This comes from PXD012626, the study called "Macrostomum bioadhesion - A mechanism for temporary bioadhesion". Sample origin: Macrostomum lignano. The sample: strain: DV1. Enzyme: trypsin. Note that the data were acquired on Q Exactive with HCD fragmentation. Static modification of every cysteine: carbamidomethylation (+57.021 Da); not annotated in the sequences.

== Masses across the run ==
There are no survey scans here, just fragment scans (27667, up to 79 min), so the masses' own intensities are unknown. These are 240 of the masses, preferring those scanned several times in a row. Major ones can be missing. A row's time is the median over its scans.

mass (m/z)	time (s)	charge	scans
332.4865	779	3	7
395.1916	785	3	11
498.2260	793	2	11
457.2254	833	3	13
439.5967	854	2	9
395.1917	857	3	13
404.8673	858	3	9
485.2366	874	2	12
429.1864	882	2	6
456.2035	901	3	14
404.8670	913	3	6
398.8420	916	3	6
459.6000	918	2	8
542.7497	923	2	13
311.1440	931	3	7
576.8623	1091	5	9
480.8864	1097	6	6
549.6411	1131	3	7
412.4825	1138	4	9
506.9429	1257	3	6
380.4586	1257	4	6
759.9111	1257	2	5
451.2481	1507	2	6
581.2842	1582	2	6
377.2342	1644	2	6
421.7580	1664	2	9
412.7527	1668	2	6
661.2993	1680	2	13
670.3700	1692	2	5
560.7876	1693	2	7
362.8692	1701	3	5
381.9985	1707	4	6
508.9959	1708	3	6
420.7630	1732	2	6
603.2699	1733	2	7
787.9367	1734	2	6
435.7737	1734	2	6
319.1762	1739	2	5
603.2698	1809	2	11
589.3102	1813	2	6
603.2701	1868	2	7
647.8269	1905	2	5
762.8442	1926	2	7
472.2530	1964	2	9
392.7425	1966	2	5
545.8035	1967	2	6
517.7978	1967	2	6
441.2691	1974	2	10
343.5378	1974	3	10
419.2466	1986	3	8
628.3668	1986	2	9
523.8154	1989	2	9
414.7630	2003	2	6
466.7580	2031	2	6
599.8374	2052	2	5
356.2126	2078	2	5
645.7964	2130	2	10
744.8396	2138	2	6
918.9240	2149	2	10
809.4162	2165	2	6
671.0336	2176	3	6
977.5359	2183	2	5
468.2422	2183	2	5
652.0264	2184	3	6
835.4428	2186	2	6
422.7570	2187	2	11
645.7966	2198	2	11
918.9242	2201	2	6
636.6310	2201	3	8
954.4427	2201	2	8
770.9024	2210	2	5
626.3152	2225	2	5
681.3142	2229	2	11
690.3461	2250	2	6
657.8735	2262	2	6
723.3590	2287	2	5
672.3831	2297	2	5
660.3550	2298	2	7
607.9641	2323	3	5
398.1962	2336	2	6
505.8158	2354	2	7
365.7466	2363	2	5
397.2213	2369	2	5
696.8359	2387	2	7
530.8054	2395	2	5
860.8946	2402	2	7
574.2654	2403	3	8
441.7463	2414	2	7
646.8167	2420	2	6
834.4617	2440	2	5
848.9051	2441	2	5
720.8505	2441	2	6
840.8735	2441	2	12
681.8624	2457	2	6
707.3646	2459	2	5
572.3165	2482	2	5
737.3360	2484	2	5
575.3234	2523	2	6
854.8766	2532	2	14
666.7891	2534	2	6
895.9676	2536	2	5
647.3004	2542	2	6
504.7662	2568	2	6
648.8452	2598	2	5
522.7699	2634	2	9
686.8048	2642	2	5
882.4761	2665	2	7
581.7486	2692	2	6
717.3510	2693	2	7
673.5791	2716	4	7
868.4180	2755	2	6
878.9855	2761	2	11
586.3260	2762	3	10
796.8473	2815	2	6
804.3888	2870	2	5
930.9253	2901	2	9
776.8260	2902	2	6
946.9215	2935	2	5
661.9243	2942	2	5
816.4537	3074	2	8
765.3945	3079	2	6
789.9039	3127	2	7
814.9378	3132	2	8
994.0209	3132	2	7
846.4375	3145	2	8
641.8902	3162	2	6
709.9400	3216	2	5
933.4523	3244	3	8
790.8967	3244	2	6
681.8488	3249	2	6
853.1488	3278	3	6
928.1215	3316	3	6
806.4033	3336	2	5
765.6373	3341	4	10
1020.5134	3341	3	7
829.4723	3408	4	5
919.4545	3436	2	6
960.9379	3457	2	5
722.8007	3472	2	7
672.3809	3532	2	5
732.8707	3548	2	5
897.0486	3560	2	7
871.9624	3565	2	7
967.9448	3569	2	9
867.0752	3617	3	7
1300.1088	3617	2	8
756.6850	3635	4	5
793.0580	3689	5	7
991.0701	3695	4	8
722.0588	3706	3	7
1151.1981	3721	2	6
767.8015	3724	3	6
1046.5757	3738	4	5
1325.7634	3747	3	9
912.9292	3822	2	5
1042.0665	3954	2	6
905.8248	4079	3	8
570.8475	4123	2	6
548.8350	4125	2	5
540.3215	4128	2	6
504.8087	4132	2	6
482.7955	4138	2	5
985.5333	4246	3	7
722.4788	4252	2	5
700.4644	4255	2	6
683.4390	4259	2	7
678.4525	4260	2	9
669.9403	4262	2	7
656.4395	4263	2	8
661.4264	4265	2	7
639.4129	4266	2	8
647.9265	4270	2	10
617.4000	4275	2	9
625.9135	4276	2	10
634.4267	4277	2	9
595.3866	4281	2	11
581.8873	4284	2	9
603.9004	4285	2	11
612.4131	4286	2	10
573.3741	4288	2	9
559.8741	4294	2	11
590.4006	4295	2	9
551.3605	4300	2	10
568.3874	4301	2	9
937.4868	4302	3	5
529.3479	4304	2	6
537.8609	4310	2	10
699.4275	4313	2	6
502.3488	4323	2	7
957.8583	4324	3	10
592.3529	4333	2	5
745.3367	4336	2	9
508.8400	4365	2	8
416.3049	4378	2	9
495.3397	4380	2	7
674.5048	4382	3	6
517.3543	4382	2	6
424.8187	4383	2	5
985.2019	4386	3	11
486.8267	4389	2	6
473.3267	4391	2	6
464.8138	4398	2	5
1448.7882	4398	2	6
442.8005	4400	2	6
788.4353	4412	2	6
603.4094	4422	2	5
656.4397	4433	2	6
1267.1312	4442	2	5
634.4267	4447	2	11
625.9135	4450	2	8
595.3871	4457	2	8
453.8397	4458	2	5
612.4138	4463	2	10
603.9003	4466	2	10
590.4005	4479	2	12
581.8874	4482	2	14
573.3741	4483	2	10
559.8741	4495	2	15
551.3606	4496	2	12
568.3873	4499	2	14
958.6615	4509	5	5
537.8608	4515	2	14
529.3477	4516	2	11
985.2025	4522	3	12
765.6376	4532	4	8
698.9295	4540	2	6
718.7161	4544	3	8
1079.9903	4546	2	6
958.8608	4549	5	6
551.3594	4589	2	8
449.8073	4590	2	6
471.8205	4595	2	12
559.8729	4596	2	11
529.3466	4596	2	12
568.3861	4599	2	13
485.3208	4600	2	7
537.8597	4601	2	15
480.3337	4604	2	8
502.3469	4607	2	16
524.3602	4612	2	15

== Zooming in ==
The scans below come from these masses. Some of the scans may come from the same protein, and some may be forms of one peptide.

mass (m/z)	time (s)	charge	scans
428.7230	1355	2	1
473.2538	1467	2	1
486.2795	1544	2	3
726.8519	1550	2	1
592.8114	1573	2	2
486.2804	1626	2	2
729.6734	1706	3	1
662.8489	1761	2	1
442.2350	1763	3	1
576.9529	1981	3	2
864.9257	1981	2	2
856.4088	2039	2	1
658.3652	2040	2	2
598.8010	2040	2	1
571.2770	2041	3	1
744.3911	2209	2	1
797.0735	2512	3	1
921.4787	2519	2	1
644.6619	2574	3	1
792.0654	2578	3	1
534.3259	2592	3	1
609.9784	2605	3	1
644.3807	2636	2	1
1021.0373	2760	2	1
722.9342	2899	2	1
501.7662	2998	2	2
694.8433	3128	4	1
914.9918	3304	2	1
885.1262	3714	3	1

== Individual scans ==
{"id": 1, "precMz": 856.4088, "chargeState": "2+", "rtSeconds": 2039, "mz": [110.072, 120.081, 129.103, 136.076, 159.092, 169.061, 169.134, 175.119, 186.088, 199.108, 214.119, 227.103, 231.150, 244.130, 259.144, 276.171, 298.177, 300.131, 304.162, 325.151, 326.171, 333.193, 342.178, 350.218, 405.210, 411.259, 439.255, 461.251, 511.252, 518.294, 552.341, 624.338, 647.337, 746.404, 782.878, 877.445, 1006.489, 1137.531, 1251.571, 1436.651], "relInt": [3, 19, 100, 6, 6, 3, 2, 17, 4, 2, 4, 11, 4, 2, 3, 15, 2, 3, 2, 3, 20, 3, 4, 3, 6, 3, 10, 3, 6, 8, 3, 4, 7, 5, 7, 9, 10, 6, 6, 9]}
Interpretation: FKGQNMEMVELTER 0.99
Source protein: Troponin T (BOX15_Mlig023512g1, A0A267FH39)
Fragment matches: 175.12 -> y1, 304.16 -> y2, 405.21 -> y3, 518.29 -> y4, 647.34 -> y5, 746.40 -> y6, 877.45 -> y7, 1006.49 -> y8, 1137.53 -> y9, 1251.57 -> y10, 1436.65 -> y12, 782.88 -> y13++, 276.17 -> b2, 333.19 -> b3, 461.25 -> b4, 259.14 -> b2-NH3, 300.13 -> GQN internal, 120.08 -> immonium F

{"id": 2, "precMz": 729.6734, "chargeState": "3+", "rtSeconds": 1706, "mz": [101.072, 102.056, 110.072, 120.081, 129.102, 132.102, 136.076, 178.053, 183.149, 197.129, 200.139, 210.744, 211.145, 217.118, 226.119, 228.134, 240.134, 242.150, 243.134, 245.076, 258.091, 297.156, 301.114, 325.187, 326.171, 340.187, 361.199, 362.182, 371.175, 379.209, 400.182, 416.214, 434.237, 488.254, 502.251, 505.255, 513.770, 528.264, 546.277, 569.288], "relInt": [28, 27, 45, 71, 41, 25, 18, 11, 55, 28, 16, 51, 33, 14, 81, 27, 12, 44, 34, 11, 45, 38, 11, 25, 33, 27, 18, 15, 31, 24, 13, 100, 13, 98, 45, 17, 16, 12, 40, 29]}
Interpretation: QLHQGASFAEDESGRNEAQI 0.25
Source protein: Troponin T (BOX15_Mlig023512g1, A0A267FH39), if the peptide is right
Fragment matches: 132.10 -> y1, 502.25 -> y9++, 242.15 -> b2, 379.21 -> b3, 243.13 -> y2-NH3, 361.20 -> b3-H2O, 362.18 -> b3-NH3, 546.28 -> b5-H2O, 101.07 -> a1, 102.06 -> immonium E, 110.07 -> immonium H, 120.08 -> immonium F

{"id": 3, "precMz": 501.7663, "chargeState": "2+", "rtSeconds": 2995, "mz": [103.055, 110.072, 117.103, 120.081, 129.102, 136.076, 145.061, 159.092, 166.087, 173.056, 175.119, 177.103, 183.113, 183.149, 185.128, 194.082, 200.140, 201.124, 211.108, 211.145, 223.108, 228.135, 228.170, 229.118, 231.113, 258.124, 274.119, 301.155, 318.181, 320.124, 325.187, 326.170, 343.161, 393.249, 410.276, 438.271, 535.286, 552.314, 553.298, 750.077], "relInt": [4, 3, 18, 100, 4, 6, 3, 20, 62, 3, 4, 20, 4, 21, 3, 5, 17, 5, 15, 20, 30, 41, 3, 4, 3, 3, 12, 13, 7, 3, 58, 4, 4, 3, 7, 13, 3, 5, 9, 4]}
Interpretation: VQPLNIDGF 0.99
Source protein: Troponin T (BOX15_Mlig023512g1, A0A267FH39)
Fragment matches: 166.09 -> y1, 223.11 -> y2, 228.14 -> b2, 325.19 -> b3, 438.27 -> b4, 552.31 -> b5, 320.12 -> y3-H2O, 211.11 -> b2-NH3, 535.29 -> b5-NH3, 200.14 -> a2, 410.28 -> a4, 145.06 -> DG-CO internal, 173.06 -> DG internal, 183.15 -> PL-CO internal, 201.12 -> ID-CO internal, 211.15 -> PL internal, 229.12 -> ID internal, 343.16 -> NID internal, 553.30 -> PLNID internal, 120.08 -> immonium F

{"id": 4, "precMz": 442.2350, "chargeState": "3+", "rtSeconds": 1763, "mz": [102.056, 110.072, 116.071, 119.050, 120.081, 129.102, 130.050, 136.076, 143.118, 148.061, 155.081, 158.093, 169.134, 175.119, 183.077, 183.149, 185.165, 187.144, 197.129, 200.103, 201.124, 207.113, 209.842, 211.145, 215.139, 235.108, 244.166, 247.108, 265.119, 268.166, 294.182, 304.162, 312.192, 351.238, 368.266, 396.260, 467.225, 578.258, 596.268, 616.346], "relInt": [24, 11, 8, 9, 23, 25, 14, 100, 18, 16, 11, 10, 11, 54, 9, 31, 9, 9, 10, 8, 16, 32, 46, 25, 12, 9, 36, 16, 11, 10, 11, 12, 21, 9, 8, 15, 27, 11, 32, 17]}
Interpretation: KGPIYGIEYER 0.99
Source protein: Troponin T (BOX15_Mlig023512g1, A0A267FH39)
Fragment matches: 175.12 -> y1, 304.16 -> y2, 467.23 -> y3, 596.27 -> y4, 396.26 -> b4, 616.35 -> b6, 158.09 -> y1-NH3, 578.26 -> y4-H2O, 368.27 -> a4, 268.17 -> GPI internal, 102.06 -> immonium E, 136.08 -> immonium Y

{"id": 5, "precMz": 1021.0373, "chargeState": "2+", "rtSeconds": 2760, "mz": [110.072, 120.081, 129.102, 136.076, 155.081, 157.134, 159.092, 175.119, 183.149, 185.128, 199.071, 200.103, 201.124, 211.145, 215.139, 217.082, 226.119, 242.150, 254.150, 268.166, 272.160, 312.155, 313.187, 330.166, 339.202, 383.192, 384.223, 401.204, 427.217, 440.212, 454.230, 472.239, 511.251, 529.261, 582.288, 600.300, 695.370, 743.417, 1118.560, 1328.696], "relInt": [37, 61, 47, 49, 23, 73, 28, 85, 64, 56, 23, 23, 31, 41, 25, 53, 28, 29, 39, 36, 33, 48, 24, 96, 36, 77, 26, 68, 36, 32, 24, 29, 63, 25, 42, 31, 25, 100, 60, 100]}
Interpretation: ALSELAGAPLPYDNLNQVR 0.85
Source protein: NADH-ubiquinone oxidoreductase 75 kDa subunit, mitochondrial (BOX15_Mlig014412g2, A0A267G7E3)
Fragment matches: 175.12 -> y1, 743.42 -> y6, 1118.56 -> y9, 1328.70 -> y11, 185.13 -> b2, 272.16 -> b3, 401.20 -> b4, 254.15 -> b3-H2O, 383.19 -> b4-H2O, 695.37 -> b8-H2O, 157.13 -> a2, 183.15 -> PL-CO internal, 199.07 -> SE-H2O internal, 200.10 -> AGA internal, 201.12 -> LS internal, 211.15 -> PL internal, 217.08 -> SE internal, 226.12 -> GAP internal, 242.15 -> LAG internal, 312.16 -> LSE-H2O internal, 313.19 -> LAGA internal, 330.17 -> LSE internal, 339.20 -> GAPL internal, 136.08 -> immonium Y

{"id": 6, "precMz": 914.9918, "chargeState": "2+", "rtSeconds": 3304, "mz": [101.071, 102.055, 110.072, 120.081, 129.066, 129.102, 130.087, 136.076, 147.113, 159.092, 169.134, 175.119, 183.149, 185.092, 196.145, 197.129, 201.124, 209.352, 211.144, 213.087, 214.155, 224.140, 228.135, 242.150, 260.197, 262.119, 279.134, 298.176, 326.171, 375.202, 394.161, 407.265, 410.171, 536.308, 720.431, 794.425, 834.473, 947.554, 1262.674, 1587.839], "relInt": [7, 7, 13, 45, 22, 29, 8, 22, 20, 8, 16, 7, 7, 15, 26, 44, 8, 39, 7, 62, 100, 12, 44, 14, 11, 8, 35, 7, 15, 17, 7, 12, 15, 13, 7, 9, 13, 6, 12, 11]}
Interpretation: QIPDLSNNLNAIEFLK 0.99
Source protein: Prefoldin subunit 3 (BOX15_Mlig008434g2, A0A267F8L0)
Fragment matches: 147.11 -> y1, 260.20 -> y2, 407.27 -> y3, 536.31 -> y4, 720.43 -> y6, 834.47 -> y7, 947.55 -> y8, 1262.67 -> y11, 1587.84 -> y14, 794.43 -> y14++, 242.15 -> b2, 129.10 -> y1-H2O, 130.09 -> y1-NH3, 224.14 -> b2-H2O, 101.07 -> a1, 214.16 -> a2, 326.17 -> IPD internal, 102.06 -> immonium E, 120.08 -> immonium F

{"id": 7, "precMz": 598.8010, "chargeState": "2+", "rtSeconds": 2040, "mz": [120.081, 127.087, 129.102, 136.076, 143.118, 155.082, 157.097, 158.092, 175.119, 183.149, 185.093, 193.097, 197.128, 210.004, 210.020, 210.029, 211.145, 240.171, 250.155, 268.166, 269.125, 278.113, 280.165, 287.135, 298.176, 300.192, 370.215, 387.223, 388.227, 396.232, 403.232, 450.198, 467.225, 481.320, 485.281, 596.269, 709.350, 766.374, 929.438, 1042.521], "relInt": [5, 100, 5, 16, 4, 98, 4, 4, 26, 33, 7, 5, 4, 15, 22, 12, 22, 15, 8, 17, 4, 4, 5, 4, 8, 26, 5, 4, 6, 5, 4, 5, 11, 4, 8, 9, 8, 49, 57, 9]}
Against scan 4, the neutral mass is about 128.10 Da lighter. The peaks in common include scan 4's y1, y3 and y4. Shifted by that mass: scan 4's b4 to 268.17 (b3 here).
Interpretation: GPIYGIEYER 0.99
Source protein: Troponin T (BOX15_Mlig023512g1, A0A267FH39)
Fragment matches: 175.12 -> y1, 467.23 -> y3, 596.27 -> y4, 709.35 -> y5, 766.37 -> y6, 929.44 -> y7, 1042.52 -> y8, 155.08 -> b2, 268.17 -> b3, 158.09 -> y1-NH3, 287.14 -> y2-NH3, 450.20 -> y3-NH3, 250.16 -> b3-H2O, 127.09 -> a2, 240.17 -> a3, 183.15 -> PI-CO internal, 211.15 -> PI internal, 136.08 -> immonium Y

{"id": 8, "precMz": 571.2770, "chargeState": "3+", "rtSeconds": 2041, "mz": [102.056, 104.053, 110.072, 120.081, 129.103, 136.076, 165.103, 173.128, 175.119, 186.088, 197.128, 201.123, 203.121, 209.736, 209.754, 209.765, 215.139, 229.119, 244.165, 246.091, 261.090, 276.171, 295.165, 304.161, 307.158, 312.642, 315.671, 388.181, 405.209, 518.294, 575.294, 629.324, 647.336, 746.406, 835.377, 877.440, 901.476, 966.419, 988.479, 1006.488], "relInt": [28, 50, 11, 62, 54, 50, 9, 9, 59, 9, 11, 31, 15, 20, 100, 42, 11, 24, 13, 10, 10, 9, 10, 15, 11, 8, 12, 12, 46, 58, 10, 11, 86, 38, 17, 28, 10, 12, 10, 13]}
Same neutral mass as scan 1, in a different charge state and at about the same time. Shared peaks include that scan's y1, y2, y3, y4, y5, y6, y7 and y8.
Interpretation: FKGQNMEMVELTER 0.99
Source protein: Troponin T (BOX15_Mlig023512g1, A0A267FH39)
Fragment matches: 175.12 -> y1, 304.16 -> y2, 405.21 -> y3, 518.29 -> y4, 647.34 -> y5, 746.41 -> y6, 877.44 -> y7, 1006.49 -> y8, 276.17 -> b2, 575.29 -> b5, 835.38 -> b7, 966.42 -> b8, 388.18 -> y3-NH3, 629.32 -> y5-H2O, 988.48 -> y8-H2O, 186.09 -> GQ internal, 197.13 -> LT-H2O internal, 201.12 -> VE-CO internal, 215.14 -> LT internal, 229.12 -> VE internal, 246.09 -> NM internal, 261.09 -> ME internal, 102.06 -> immonium E, 104.05 -> immonium M, 120.08 -> immonium F

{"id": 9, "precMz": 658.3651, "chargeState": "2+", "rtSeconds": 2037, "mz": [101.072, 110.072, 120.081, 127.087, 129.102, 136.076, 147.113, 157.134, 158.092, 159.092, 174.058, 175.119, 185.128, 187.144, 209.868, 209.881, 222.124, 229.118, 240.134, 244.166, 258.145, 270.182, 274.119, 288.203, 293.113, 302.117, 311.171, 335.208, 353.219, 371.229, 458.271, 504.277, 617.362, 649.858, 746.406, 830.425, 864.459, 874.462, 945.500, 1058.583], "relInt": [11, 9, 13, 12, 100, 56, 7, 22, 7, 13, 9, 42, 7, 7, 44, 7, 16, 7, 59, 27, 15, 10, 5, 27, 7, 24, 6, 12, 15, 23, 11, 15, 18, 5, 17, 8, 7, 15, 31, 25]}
Interpretation: EKLAQEISELR 0.99
Source protein: Troponin T (BOX15_Mlig023512g1, A0A267FH39)
Fragment matches: 175.12 -> y1, 288.20 -> y2, 504.28 -> y4, 617.36 -> y5, 746.41 -> y6, 874.46 -> y7, 945.50 -> y8, 1058.58 -> y9, 258.15 -> b2, 371.23 -> b3, 158.09 -> y1-NH3, 240.13 -> b2-H2O, 353.22 -> b3-H2O, 649.86 -> prec-NH3++, 157.13 -> LA-CO internal, 185.13 -> LA internal, 101.07 -> immonium Q

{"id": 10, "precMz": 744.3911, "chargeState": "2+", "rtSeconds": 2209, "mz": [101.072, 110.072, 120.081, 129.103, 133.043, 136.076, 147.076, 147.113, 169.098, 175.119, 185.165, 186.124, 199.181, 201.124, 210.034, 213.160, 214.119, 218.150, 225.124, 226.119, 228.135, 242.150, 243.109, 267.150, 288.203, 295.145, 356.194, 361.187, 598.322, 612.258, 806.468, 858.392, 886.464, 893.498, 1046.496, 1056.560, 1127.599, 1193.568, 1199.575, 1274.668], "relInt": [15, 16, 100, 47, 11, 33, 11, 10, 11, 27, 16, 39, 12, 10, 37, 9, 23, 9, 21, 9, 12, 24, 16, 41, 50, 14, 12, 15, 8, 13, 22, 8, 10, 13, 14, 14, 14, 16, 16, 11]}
Interpretation: NVFAYSPLHNVAR 0.99
Source protein: Prolyl endopeptidase (A0A1I8IBP4)
Fragment matches: 175.12 -> y1, 806.47 -> y7, 893.50 -> y8, 1056.56 -> y9, 1127.60 -> y10, 1274.67 -> y11, 214.12 -> b2, 361.19 -> b3, 186.12 -> a2, 110.07 -> immonium H, 120.08 -> immonium F, 136.08 -> immonium Y

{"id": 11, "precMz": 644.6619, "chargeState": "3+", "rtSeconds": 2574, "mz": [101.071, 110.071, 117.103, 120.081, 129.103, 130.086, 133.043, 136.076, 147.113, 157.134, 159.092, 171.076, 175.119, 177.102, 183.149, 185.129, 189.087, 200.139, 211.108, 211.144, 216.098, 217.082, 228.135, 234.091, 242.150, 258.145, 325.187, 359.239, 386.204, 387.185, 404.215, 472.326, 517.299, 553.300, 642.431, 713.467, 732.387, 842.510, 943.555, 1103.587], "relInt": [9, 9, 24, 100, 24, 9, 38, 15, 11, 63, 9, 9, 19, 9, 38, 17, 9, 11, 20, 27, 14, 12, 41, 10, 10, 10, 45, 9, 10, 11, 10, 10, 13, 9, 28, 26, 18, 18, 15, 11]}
Interpretation: VQPLNIDGFSESQLQEK 0.90
Source protein: Troponin T (BOX15_Mlig023512g1, A0A267FH39)
Fragment matches: 147.11 -> y1, 404.22 -> y3, 517.30 -> y4, 732.39 -> y6, 228.14 -> b2, 325.19 -> b3, 129.10 -> y1-H2O, 130.09 -> y1-NH3, 258.15 -> y2-H2O, 386.20 -> y3-H2O, 387.19 -> y3-NH3, 211.11 -> b2-NH3, 200.14 -> a2, 553.30 -> PLNID internal, 101.07 -> immonium Q, 120.08 -> immonium F

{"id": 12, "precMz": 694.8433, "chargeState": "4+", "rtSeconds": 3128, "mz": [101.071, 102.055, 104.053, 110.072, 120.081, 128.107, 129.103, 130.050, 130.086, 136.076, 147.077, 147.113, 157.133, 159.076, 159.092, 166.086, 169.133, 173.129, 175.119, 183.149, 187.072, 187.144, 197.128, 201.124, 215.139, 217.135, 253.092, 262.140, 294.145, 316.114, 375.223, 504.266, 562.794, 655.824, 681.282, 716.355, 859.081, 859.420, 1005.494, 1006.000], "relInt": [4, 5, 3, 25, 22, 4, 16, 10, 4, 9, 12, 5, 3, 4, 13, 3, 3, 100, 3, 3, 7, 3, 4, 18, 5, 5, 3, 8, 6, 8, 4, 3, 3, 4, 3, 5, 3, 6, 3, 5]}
Interpretation: no reliable match

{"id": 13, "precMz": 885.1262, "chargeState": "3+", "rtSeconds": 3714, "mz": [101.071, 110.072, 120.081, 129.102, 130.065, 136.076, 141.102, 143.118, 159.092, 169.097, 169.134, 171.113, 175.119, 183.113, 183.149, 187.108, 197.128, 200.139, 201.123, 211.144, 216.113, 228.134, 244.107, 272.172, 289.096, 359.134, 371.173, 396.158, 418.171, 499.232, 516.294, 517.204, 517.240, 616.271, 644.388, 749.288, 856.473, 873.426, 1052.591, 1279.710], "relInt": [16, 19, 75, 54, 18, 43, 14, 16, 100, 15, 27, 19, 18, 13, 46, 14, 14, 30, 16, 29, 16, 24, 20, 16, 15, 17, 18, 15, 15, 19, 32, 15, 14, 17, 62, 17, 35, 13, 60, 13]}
Interpretation: VSDGWAPLCQFLNLPVPDKPFPR 0.90
Source protein: Protein kinase domain-containing protein (A0A1I8IQZ4)
Fragment matches: 175.12 -> y1, 272.17 -> y2, 516.29 -> y4, 644.39 -> y5, 856.47 -> y7, 1052.59 -> y9, 1279.71 -> y11, 187.11 -> b2, 616.27 -> b6, 169.10 -> b2-H2O, 169.13 -> PV-CO internal, 183.15 -> PL-CO internal, 197.13 -> PV internal, 200.14 -> LN-CO internal, 211.14 -> PL internal, 216.11 -> GW-CO internal, 228.13 -> LN internal, 244.11 -> GW internal, 289.10 -> CQ internal, 359.13 -> DGW internal, 371.17 -> PLC internal, 499.23 -> PLCQ internal, 101.07 -> immonium Q, 120.08 -> immonium F, 159.09 -> immonium W

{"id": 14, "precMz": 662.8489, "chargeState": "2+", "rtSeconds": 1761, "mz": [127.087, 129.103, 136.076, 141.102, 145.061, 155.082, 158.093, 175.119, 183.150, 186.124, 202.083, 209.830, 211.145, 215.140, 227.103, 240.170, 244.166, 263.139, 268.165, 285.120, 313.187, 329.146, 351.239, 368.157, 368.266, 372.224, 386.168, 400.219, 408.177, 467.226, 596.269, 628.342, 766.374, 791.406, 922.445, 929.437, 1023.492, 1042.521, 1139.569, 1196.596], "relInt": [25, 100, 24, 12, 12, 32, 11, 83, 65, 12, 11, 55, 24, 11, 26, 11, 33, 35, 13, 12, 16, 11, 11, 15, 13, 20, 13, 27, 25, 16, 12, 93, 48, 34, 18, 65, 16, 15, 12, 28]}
The same neutral mass as scan 4, at another charge and at about the same time. Recurring here: scan 4's y1, y3 and y4.
Interpretation: KGPIYGIEYER 0.99
Source protein: Troponin T (BOX15_Mlig023512g1, A0A267FH39)
Fragment matches: 175.12 -> y1, 467.23 -> y3, 596.27 -> y4, 766.37 -> y6, 929.44 -> y7, 1042.52 -> y8, 1139.57 -> y9, 1196.60 -> y10, 186.12 -> b2, 158.09 -> y1-NH3, 268.17 -> GPI internal, 136.08 -> immonium Y

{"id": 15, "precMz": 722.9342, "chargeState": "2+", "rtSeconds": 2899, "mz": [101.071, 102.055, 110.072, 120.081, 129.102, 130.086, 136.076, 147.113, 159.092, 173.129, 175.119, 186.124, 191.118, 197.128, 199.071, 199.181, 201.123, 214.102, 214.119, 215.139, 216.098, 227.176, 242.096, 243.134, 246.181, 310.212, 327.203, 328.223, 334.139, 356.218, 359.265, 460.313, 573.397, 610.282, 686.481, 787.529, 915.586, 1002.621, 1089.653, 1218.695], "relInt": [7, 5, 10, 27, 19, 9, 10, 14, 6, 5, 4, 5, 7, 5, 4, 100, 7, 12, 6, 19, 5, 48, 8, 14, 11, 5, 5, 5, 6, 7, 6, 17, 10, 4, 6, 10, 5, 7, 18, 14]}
Interpretation: ILESSQTLLTLVK 0.99
Source protein: Sjoegren syndrome nuclear autoantigen 1 (BOX15_Mlig018067g3, A0A267GYY4)
Fragment matches: 147.11 -> y1, 246.18 -> y2, 359.27 -> y3, 460.31 -> y4, 573.40 -> y5, 686.48 -> y6, 787.53 -> y7, 915.59 -> y8, 1002.62 -> y9, 1089.65 -> y10, 1218.70 -> y11, 227.18 -> b2, 356.22 -> b3, 129.10 -> y1-H2O, 130.09 -> y1-NH3, 199.18 -> a2, 328.22 -> a3, 197.13 -> TL-H2O internal, 215.14 -> TL internal, 216.10 -> SQ internal, 243.13 -> LE internal, 101.07 -> immonium Q, 102.06 -> immonium E

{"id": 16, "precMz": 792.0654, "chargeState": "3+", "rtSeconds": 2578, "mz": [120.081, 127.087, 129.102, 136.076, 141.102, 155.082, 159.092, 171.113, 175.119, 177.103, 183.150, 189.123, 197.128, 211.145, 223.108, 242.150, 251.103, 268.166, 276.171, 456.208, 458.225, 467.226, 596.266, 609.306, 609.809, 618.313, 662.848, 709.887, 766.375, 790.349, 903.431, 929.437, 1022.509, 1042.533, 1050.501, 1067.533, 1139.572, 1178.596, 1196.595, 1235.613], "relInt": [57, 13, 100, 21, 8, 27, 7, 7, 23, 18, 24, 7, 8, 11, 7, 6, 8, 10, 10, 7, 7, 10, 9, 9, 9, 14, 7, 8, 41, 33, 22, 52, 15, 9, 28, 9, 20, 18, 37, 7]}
Compared with scan 14, this peptide measures about 1049.49 Da heavier. The peaks in common include that scan's y1, y3, y4, y6, y7, y9 and y10. Shifted by that mass: scan 14's b2 to 1235.61 (b11 here).
Interpretation: GFGERQDLFKGPIYGIEYER 0.99
Source protein: Troponin T (BOX15_Mlig023512g1, A0A267FH39)
Fragment matches: 175.12 -> y1, 467.23 -> y3, 596.27 -> y4, 766.38 -> y6, 929.44 -> y7, 1139.57 -> y9, 1196.60 -> y10, 662.85 -> y11++, 790.35 -> b7, 903.43 -> b8, 1050.50 -> b9, 1178.60 -> b10, 1235.61 -> b11, 618.31 -> b11++, 609.31 -> b11-H2O++, 177.10 -> a2, 1022.51 -> a9, 127.09 -> GP-CO internal, 155.08 -> GP internal, 171.11 -> GI internal, 183.15 -> PI-CO internal, 211.15 -> PI internal, 268.17 -> GPI internal, 276.17 -> FK internal, 120.08 -> immonium F, 136.08 -> immonium Y, 609.81 -> b11-H2O++ iso1

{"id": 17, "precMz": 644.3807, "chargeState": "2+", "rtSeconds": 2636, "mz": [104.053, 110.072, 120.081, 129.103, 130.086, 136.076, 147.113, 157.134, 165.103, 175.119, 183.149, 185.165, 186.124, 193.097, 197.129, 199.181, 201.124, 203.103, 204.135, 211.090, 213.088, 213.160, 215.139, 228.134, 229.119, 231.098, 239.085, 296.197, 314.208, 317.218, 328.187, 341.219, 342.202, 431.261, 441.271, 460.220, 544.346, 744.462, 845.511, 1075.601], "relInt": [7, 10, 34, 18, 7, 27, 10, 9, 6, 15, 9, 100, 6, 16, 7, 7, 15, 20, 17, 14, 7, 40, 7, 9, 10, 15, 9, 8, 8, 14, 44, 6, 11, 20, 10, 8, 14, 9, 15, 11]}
Interpretation: VLTETSLLNLGK 0.99
Source protein: Death domain-containing protein (A0A1I8IG32)
Fragment matches: 147.11 -> y1, 204.14 -> y2, 317.22 -> y3, 431.26 -> y4, 544.35 -> y5, 744.46 -> y7, 845.51 -> y8, 1075.60 -> y10, 213.16 -> b2, 314.21 -> b3, 129.10 -> y1-H2O, 130.09 -> y1-NH3, 186.12 -> y2-H2O, 296.20 -> b3-H2O, 185.17 -> a2, 197.13 -> LT-H2O internal, 201.12 -> SL internal, 203.10 -> TE-CO internal, 213.09 -> TE-H2O internal, 215.14 -> LT internal, 228.13 -> LN internal, 231.10 -> TE internal, 341.22 -> LLN internal

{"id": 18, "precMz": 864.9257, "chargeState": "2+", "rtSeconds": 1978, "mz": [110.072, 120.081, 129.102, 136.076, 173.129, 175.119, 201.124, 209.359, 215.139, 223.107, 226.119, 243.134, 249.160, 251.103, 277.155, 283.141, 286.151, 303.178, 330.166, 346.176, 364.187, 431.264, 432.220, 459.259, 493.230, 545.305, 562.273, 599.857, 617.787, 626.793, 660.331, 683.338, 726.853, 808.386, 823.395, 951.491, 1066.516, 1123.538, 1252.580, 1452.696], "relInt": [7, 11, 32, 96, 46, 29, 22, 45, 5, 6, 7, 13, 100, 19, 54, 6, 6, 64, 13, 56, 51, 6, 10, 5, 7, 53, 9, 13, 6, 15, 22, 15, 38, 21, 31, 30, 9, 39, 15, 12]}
Interpretation: IYSLEGDKYDLEQR 0.99
Source protein: Troponin T (BOX15_Mlig023512g1, A0A267FH39)
Fragment matches: 175.12 -> y1, 303.18 -> y2, 432.22 -> y3, 545.31 -> y4, 660.33 -> y5, 823.40 -> y6, 951.49 -> y7, 1066.52 -> y8, 1123.54 -> y9, 562.27 -> y9++, 1252.58 -> y10, 626.79 -> y10++, 683.34 -> y11++, 1452.70 -> y12, 726.85 -> y12++, 808.39 -> y13++, 277.16 -> b2, 364.19 -> b3, 286.15 -> y2-NH3, 617.79 -> y10-H2O++, 346.18 -> b3-H2O, 459.26 -> b4-H2O, 249.16 -> a2, 173.13 -> SL-CO internal, 201.12 -> SL internal, 215.14 -> LE-CO internal, 223.11 -> YS-CO internal, 243.13 -> LE internal, 251.10 -> YS internal, 330.17 -> SLE internal, 493.23 -> YSLE internal, 136.08 -> immonium Y

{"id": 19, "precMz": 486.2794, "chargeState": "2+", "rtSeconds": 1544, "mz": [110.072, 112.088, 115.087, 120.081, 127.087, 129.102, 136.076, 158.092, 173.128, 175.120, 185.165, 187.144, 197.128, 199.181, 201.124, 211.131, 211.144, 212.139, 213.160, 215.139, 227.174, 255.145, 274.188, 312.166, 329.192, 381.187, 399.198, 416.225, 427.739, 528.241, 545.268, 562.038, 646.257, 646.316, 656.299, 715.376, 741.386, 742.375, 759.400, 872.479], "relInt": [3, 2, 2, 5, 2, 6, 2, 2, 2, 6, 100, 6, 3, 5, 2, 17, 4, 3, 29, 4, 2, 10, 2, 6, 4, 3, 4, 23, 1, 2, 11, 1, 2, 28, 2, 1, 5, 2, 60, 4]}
Interpretation: VILTESGPR 0.85; or IVLTESGPR 0.10
More than one sequence is compatible with the scan.
Source protein: Troponin T (BOX15_Mlig023512g1, A0A267FH39)
Fragment matches under the best match: 175.12 -> y1, 329.19 -> y3, 416.23 -> y4, 545.27 -> y5, 646.32 -> y6, 759.40 -> y7, 872.48 -> y8, 213.16 -> b2, 158.09 -> y1-NH3, 255.15 -> y2-NH3, 312.17 -> y3-NH3, 399.20 -> y4-NH3, 528.24 -> y5-NH3, 741.39 -> y7-H2O, 742.38 -> y7-NH3, 427.74 -> y8-H2O++, 185.17 -> a2, 187.14 -> LT-CO internal, 197.13 -> LT-H2O internal, 199.18 -> IL-CO internal, 215.14 -> LT internal, 227.17 -> IL internal, 112.09 -> immonium R-NH3

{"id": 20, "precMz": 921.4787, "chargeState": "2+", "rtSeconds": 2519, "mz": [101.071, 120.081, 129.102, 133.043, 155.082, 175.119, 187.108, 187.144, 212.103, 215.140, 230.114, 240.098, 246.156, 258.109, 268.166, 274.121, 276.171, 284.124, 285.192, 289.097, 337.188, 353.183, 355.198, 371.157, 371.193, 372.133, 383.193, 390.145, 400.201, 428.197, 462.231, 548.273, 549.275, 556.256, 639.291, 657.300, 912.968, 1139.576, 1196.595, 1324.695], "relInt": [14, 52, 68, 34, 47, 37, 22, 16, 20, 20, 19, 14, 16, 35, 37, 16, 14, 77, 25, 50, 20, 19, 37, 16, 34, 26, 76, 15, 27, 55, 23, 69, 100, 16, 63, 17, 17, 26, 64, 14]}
Relative to scan 14, this peptide measures about 517.26 Da heavier. Recurring here: that scan's y1, y9 and y10.
Interpretation: QELFKGPIYGIEYER 0.90
Source protein: a variant or close relative of Troponin T (BOX15_Mlig023512g1, A0A267FH39)
Fragment matches: 175.12 -> y1, 1139.58 -> y9, 1196.60 -> y10, 1324.70 -> y11, 258.11 -> b2, 371.19 -> b3, 240.10 -> b2-H2O, 353.18 -> b3-H2O, 101.07 -> a1, 230.11 -> a2, 912.97 -> prec-NH3++, 268.17 -> GPI internal, 120.08 -> immonium F

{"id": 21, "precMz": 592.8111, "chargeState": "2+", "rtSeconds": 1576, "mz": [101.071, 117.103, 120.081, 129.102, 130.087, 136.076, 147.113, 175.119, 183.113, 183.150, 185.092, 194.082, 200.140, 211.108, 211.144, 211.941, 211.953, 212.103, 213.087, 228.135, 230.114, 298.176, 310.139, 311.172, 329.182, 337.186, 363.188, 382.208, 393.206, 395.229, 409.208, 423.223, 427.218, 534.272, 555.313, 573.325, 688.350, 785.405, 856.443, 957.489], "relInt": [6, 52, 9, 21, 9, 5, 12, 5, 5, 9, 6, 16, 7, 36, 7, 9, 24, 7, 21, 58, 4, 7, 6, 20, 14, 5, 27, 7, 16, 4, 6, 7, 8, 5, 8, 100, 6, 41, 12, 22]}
Interpretation: VQTAPDPLSEK 0.99
Source protein: Troponin T (BOX15_Mlig023512g1, A0A267FH39)
Fragment matches: 147.11 -> y1, 363.19 -> y3, 573.33 -> y5, 688.35 -> y6, 785.41 -> y7, 393.21 -> y7++, 856.44 -> y8, 957.49 -> y9, 228.14 -> b2, 329.18 -> b3, 129.10 -> y1-H2O, 130.09 -> y1-NH3, 555.31 -> y5-H2O, 534.27 -> y10-H2O++, 211.11 -> b2-NH3, 311.17 -> b3-H2O, 382.21 -> b4-H2O, 200.14 -> a2, 183.15 -> PL-CO internal, 185.09 -> PD-CO internal, 211.14 -> PL internal, 212.10 -> QT-H2O internal, 213.09 -> PD internal, 230.11 -> QT internal, 298.18 -> PLS internal, 310.14 -> PDP internal, 423.22 -> PDPL internal, 427.22 -> PLSE internal, 101.07 -> immonium Q

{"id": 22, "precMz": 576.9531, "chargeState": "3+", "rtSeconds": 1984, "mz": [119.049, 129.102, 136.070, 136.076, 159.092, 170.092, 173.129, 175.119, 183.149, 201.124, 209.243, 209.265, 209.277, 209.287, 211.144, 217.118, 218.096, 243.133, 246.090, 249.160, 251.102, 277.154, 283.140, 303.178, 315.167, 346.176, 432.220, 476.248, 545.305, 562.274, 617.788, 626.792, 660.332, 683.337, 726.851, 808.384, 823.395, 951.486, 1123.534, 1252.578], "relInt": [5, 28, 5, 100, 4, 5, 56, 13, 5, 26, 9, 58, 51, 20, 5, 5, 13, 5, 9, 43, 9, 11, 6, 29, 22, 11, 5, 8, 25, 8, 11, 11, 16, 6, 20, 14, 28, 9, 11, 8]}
The same neutral mass as scan 18, at another charge and at about the same time. Recurring here: that scan's y7, y9, y9++, y10, y10++, y11++, y12++ and y13++.
Interpretation: IYSLEGDKYDLEQR 0.99
Source protein: Troponin T (BOX15_Mlig023512g1, A0A267FH39)
Fragment matches: 175.12 -> y1, 303.18 -> y2, 432.22 -> y3, 545.31 -> y4, 660.33 -> y5, 823.40 -> y6, 951.49 -> y7, 476.25 -> y7++, 1123.53 -> y9, 562.27 -> y9++, 1252.58 -> y10, 626.79 -> y10++, 683.34 -> y11++, 726.85 -> y12++, 808.38 -> y13++, 277.15 -> b2, 617.79 -> y10-H2O++, 346.18 -> b3-H2O, 249.16 -> a2, 173.13 -> SL-CO internal, 201.12 -> SL internal, 243.13 -> LE internal, 251.10 -> YS internal, 136.08 -> immonium Y

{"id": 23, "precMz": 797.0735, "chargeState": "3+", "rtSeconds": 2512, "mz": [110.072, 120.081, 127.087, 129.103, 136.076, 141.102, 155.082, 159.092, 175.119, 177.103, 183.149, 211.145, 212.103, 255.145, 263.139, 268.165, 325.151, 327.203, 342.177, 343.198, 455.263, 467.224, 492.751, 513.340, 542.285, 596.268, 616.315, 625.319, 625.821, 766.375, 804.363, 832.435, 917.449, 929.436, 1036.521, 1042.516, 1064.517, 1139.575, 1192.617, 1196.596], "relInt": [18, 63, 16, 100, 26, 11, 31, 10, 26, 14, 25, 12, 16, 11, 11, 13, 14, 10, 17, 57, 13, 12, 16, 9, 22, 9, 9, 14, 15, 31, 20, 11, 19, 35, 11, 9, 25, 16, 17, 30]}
Interpretation: GFGERQELFKGPIYGIEYER as its M+1 isotope 0.99
Source protein: a variant or close relative of Troponin T (BOX15_Mlig023512g1, A0A267FH39)
Fragment matches: 175.12 -> y1, 467.22 -> y3, 596.27 -> y4, 766.38 -> y6, 929.44 -> y7, 1042.52 -> y8, 1139.58 -> y9, 1196.60 -> y10, 804.36 -> b7, 917.45 -> b8, 1064.52 -> b9, 1192.62 -> b10, 625.32 -> b11++, 616.32 -> b11-H2O++, 177.10 -> a2, 1036.52 -> a9, 127.09 -> GP-CO internal, 155.08 -> GP internal, 183.15 -> PI-CO internal, 211.15 -> PI internal, 268.17 -> GPI internal, 120.08 -> immonium F, 136.08 -> immonium Y, 625.82 -> b11++ iso1

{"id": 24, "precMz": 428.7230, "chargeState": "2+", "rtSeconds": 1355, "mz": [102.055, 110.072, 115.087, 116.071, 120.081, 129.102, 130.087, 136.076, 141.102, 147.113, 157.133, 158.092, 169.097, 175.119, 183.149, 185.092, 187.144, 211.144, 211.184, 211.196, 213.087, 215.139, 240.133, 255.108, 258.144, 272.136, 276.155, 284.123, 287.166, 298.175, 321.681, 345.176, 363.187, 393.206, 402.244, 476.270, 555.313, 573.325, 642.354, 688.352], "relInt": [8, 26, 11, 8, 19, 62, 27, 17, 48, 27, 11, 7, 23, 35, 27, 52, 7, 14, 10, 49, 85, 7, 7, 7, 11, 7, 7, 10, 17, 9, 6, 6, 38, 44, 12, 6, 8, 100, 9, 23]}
Relative to scan 21, this peptide measures about 328.18 Da lighter. The peaks in common include scan 21's y1, y3, y5, y6 and y7++.
Interpretation: APDPLSEK 0.99
Source protein: Troponin T (BOX15_Mlig023512g1, A0A267FH39)
Fragment matches: 147.11 -> y1, 276.16 -> y2, 363.19 -> y3, 476.27 -> y4, 573.33 -> y5, 287.17 -> y5++, 688.35 -> y6, 393.21 -> y7++, 169.10 -> b2, 284.12 -> b3, 129.10 -> y1-H2O, 130.09 -> y1-NH3, 258.14 -> y2-H2O, 345.18 -> y3-H2O, 555.31 -> y5-H2O, 141.10 -> a2, 183.15 -> PL-CO internal, 185.09 -> PD-CO internal, 211.14 -> PL internal, 213.09 -> PD internal, 298.18 -> PLS internal, 102.06 -> immonium E

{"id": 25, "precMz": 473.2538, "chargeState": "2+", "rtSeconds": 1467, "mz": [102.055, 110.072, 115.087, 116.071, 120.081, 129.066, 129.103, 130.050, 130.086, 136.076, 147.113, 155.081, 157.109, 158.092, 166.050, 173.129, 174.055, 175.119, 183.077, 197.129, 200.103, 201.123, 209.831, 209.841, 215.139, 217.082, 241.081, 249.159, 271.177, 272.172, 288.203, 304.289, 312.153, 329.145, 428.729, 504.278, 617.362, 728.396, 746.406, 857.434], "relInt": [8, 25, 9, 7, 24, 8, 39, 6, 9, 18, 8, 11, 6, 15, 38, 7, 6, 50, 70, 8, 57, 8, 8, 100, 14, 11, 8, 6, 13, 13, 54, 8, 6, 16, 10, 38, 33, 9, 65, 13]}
Relative to scan 9, the neutral mass is about 370.22 Da lighter. The peaks in common include that scan's y1, y2, y4, y5 and y6.
Interpretation: AQEISELR 0.99
Source protein: Troponin T (BOX15_Mlig023512g1, A0A267FH39)
Fragment matches: 175.12 -> y1, 288.20 -> y2, 504.28 -> y4, 617.36 -> y5, 746.41 -> y6, 200.10 -> b2, 329.15 -> b3, 157.11 -> y1-H2O, 158.09 -> y1-NH3, 271.18 -> y2-NH3, 728.40 -> y6-H2O, 857.43 -> y7-NH3, 428.73 -> y7-H2O++, 183.08 -> b2-NH3, 173.13 -> IS-CO internal, 201.12 -> IS internal, 217.08 -> SE internal, 102.06 -> immonium E

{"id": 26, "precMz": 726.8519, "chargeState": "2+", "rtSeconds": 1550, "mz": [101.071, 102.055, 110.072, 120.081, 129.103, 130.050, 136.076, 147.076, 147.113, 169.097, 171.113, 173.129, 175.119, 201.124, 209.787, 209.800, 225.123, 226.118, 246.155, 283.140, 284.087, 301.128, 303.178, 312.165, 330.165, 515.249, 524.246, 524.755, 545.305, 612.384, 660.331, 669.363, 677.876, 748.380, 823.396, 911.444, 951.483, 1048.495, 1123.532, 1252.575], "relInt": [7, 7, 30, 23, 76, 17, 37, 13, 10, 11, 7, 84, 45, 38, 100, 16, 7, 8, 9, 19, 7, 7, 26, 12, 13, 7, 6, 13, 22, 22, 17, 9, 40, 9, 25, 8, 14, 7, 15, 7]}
Compared with scan 18, this peptide measures about 276.15 Da lighter. Shared peaks include that scan's y1, y2, y4, y5, y6, y7, y9 and y10.
Interpretation: SLEGDKYDLEQR 0.99
Source protein: Troponin T (BOX15_Mlig023512g1, A0A267FH39)
Fragment matches: 175.12 -> y1, 303.18 -> y2, 545.31 -> y4, 660.33 -> y5, 823.40 -> y6, 951.48 -> y7, 1123.53 -> y9, 1252.58 -> y10, 201.12 -> b2, 330.17 -> b3, 524.76 -> y8-H2O++, 173.13 -> a2, 101.07 -> immonium Q, 102.06 -> immonium E, 136.08 -> immonium Y

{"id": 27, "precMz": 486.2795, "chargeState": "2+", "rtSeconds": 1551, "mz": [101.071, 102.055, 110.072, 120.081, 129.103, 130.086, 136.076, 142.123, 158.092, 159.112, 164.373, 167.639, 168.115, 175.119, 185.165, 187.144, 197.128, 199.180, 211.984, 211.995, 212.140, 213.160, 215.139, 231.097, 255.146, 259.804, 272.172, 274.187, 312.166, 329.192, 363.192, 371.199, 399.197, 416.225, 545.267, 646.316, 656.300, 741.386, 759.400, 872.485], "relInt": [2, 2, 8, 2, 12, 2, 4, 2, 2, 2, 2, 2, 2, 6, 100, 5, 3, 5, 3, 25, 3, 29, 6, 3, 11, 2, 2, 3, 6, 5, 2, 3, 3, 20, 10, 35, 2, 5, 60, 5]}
Same precursor as scan 19 and at about the same time. The peaks in common include that scan's b2, y1, y3, y4, y5, y6, y7 and y8.
Interpretation: VILTESGPR 0.95
Source protein: Troponin T (BOX15_Mlig023512g1, A0A267FH39)
Fragment matches: 175.12 -> y1, 272.17 -> y2, 329.19 -> y3, 416.23 -> y4, 545.27 -> y5, 646.32 -> y6, 759.40 -> y7, 872.49 -> y8, 213.16 -> b2, 158.09 -> y1-NH3, 255.15 -> y2-NH3, 312.17 -> y3-NH3, 399.20 -> y4-NH3, 741.39 -> y7-H2O, 371.20 -> y7-H2O++, 185.17 -> a2, 187.14 -> LT-CO internal, 197.13 -> LT-H2O internal, 215.14 -> LT internal, 231.10 -> TE internal, 102.06 -> immonium E

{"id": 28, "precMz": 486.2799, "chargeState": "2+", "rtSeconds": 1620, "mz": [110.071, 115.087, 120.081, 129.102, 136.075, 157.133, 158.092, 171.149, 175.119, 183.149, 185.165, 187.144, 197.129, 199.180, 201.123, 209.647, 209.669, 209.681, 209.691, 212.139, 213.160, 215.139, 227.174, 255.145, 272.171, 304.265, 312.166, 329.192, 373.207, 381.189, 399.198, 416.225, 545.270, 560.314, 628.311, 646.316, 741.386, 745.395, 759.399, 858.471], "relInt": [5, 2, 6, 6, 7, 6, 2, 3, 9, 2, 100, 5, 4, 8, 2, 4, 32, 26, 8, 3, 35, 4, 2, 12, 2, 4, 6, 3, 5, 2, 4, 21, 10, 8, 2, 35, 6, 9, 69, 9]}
Interpretation: IVLTESGPR 0.90; or VILTESGPR 0.05
More than one sequence is compatible with the scan.
Source protein: a variant or close relative of Troponin T (BOX15_Mlig023512g1, A0A267FH39)
Fragment matches under the best match: 175.12 -> y1, 272.17 -> y2, 329.19 -> y3, 416.23 -> y4, 545.27 -> y5, 646.32 -> y6, 759.40 -> y7, 858.47 -> y8, 213.16 -> b2, 158.09 -> y1-NH3, 255.15 -> y2-NH3, 312.17 -> y3-NH3, 399.20 -> y4-NH3, 628.31 -> y6-H2O, 741.39 -> y7-H2O, 185.17 -> a2, 187.14 -> LT-CO internal, 197.13 -> LT-H2O internal, 215.14 -> LT internal

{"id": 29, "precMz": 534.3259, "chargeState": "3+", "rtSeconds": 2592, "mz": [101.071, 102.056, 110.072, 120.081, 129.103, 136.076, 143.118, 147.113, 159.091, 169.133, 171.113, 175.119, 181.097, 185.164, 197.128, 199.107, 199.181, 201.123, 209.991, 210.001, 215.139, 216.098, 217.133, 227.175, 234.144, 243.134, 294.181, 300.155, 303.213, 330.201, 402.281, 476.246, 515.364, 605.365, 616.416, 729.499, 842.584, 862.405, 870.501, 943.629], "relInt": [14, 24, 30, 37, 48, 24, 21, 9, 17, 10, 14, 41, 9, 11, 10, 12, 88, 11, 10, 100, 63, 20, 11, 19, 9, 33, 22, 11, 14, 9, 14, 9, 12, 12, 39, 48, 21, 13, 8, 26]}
Compared with scan 15, this peptide measures about 156.10 Da heavier. Shared peaks include scan 15's b2. Moved by the same mass: that scan's y1 to 303.21 (y2 here), y2 to 402.28 (y3 here), y3 to 515.36 (y4 here), y4 to 616.42 (y5 here), y5 to 729.50 (y6 here).
Interpretation: ILESSQTLLTLVKR 0.99
Source protein: Sjoegren syndrome nuclear autoantigen 1 (BOX15_Mlig018067g3, A0A267GYY4)
Fragment matches: 175.12 -> y1, 303.21 -> y2, 402.28 -> y3, 515.36 -> y4, 616.42 -> y5, 729.50 -> y6, 842.58 -> y7, 943.63 -> y8, 227.18 -> b2, 199.18 -> a2, 101.07 -> immonium Q, 102.06 -> immonium E

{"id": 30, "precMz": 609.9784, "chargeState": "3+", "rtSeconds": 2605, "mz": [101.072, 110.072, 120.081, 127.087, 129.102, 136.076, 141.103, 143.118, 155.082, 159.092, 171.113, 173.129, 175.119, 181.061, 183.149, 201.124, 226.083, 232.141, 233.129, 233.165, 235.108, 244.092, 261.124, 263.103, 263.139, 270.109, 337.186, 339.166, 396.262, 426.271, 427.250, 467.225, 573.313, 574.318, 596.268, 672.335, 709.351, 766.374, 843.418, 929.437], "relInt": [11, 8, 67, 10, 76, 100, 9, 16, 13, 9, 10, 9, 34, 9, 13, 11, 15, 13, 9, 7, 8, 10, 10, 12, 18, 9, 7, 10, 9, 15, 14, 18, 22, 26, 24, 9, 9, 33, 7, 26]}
Relative to scan 14, the neutral mass is about 503.23 Da heavier. The peaks in common include that scan's y1, y3, y4, y6 and y7.
Interpretation: QDLFKGPIYGIEYER 0.98
Source protein: Troponin T (BOX15_Mlig023512g1, A0A267FH39)
Fragment matches: 175.12 -> y1, 467.23 -> y3, 596.27 -> y4, 709.35 -> y5, 766.37 -> y6, 929.44 -> y7, 244.09 -> b2, 226.08 -> b2-H2O, 339.17 -> b3-H2O, 672.34 -> b6-NH3, 101.07 -> a1, 127.09 -> GP-CO internal, 143.12 -> GI-CO internal, 155.08 -> GP internal, 171.11 -> GI internal, 396.26 -> KGPI internal, 120.08 -> immonium F, 136.08 -> immonium Y

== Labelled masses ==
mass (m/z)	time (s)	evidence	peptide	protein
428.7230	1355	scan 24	APDPLSEK	Troponin T (A0A267FH39)
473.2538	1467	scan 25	AQEISELR	Troponin T (A0A267FH39)
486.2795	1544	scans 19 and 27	VILTESGPR	Troponin T (A0A267FH39)
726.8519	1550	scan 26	SLEGDKYDLEQR	Troponin T (A0A267FH39)
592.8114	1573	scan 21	VQTAPDPLSEK	Troponin T (A0A267FH39)
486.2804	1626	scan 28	IVLTESGPR	a variant or close relative of Troponin T (A0A267FH39)
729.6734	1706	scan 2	QLHQGASFAEDESGRNEAQI (only a guess)	Troponin T (A0A267FH39), if the peptide is right
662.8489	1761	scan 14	KGPIYGIEYER	Troponin T (A0A267FH39)
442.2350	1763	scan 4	KGPIYGIEYER	Troponin T (A0A267FH39)
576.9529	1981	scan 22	IYSLEGDKYDLEQR	Troponin T (A0A267FH39)
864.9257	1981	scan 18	IYSLEGDKYDLEQR	Troponin T (A0A267FH39)
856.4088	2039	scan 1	FKGQNMEMVELTER	Troponin T (A0A267FH39)
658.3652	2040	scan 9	EKLAQEISELR	Troponin T (A0A267FH39)
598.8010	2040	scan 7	GPIYGIEYER	Troponin T (A0A267FH39)
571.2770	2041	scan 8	FKGQNMEMVELTER	Troponin T (A0A267FH39)
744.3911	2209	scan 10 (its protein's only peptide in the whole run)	NVFAYSPLHNVAR	Prolyl endopeptidase (A0A1I8IBP4) (rests on one peptide)
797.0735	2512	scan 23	GFGERQELFKGPIYGIEYER as its M+1 isotope	a variant or close relative of Troponin T (A0A267FH39)
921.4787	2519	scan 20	QELFKGPIYGIEYER	a variant or close relative of Troponin T (A0A267FH39)
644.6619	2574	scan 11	VQPLNIDGFSESQLQEK	Troponin T (A0A267FH39)
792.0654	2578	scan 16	GFGERQDLFKGPIYGIEYER	Troponin T (A0A267FH39)
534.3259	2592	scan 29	ILESSQTLLTLVKR	Sjoegren syndrome nuclear autoantigen 1 (A0A267GYY4)
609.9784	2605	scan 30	QDLFKGPIYGIEYER	Troponin T (A0A267FH39)
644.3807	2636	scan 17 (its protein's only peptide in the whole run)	VLTETSLLNLGK	Death domain-containing protein (A0A1I8IG32) (rests on one peptide)
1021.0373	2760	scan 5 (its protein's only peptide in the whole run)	ALSELAGAPLPYDNLNQVR	NADH-ubiquinone oxidoreductase 75 kDa subunit, mitochondrial (A0A267G7E3) (rests on one peptide)
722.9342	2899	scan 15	ILESSQTLLTLVK	Sjoegren syndrome nuclear autoantigen 1 (A0A267GYY4)
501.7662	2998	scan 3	VQPLNIDGF	Troponin T (A0A267FH39)
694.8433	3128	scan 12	no label	-
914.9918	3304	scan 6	QIPDLSNNLNAIEFLK	Prefoldin subunit 3 (A0A267F8L0)
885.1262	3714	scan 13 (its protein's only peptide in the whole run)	VSDGWAPLCQFLNLPVPDKPFPR	Protein kinase domain-containing protein (A0A1I8IQZ4) (rests on one peptide)

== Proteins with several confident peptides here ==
- Scans 1, 3, 4, 7, 8, 9, 11, 14, 16, 18, 19, 20, 21, 22, 23, 24, 25, 26, 27, 28 and 30: 17 peptides of Troponin T (BOX15_Mlig023512g1, A0A267FH39) or of its close relatives. Scan 2 may belong here too.
- Scans 15 and 29: 2 peptides of Sjoegren syndrome nuclear autoantigen 1 (BOX15_Mlig018067g3, A0A267GYY4). These scans cover residues 85-98 of its 122 residues.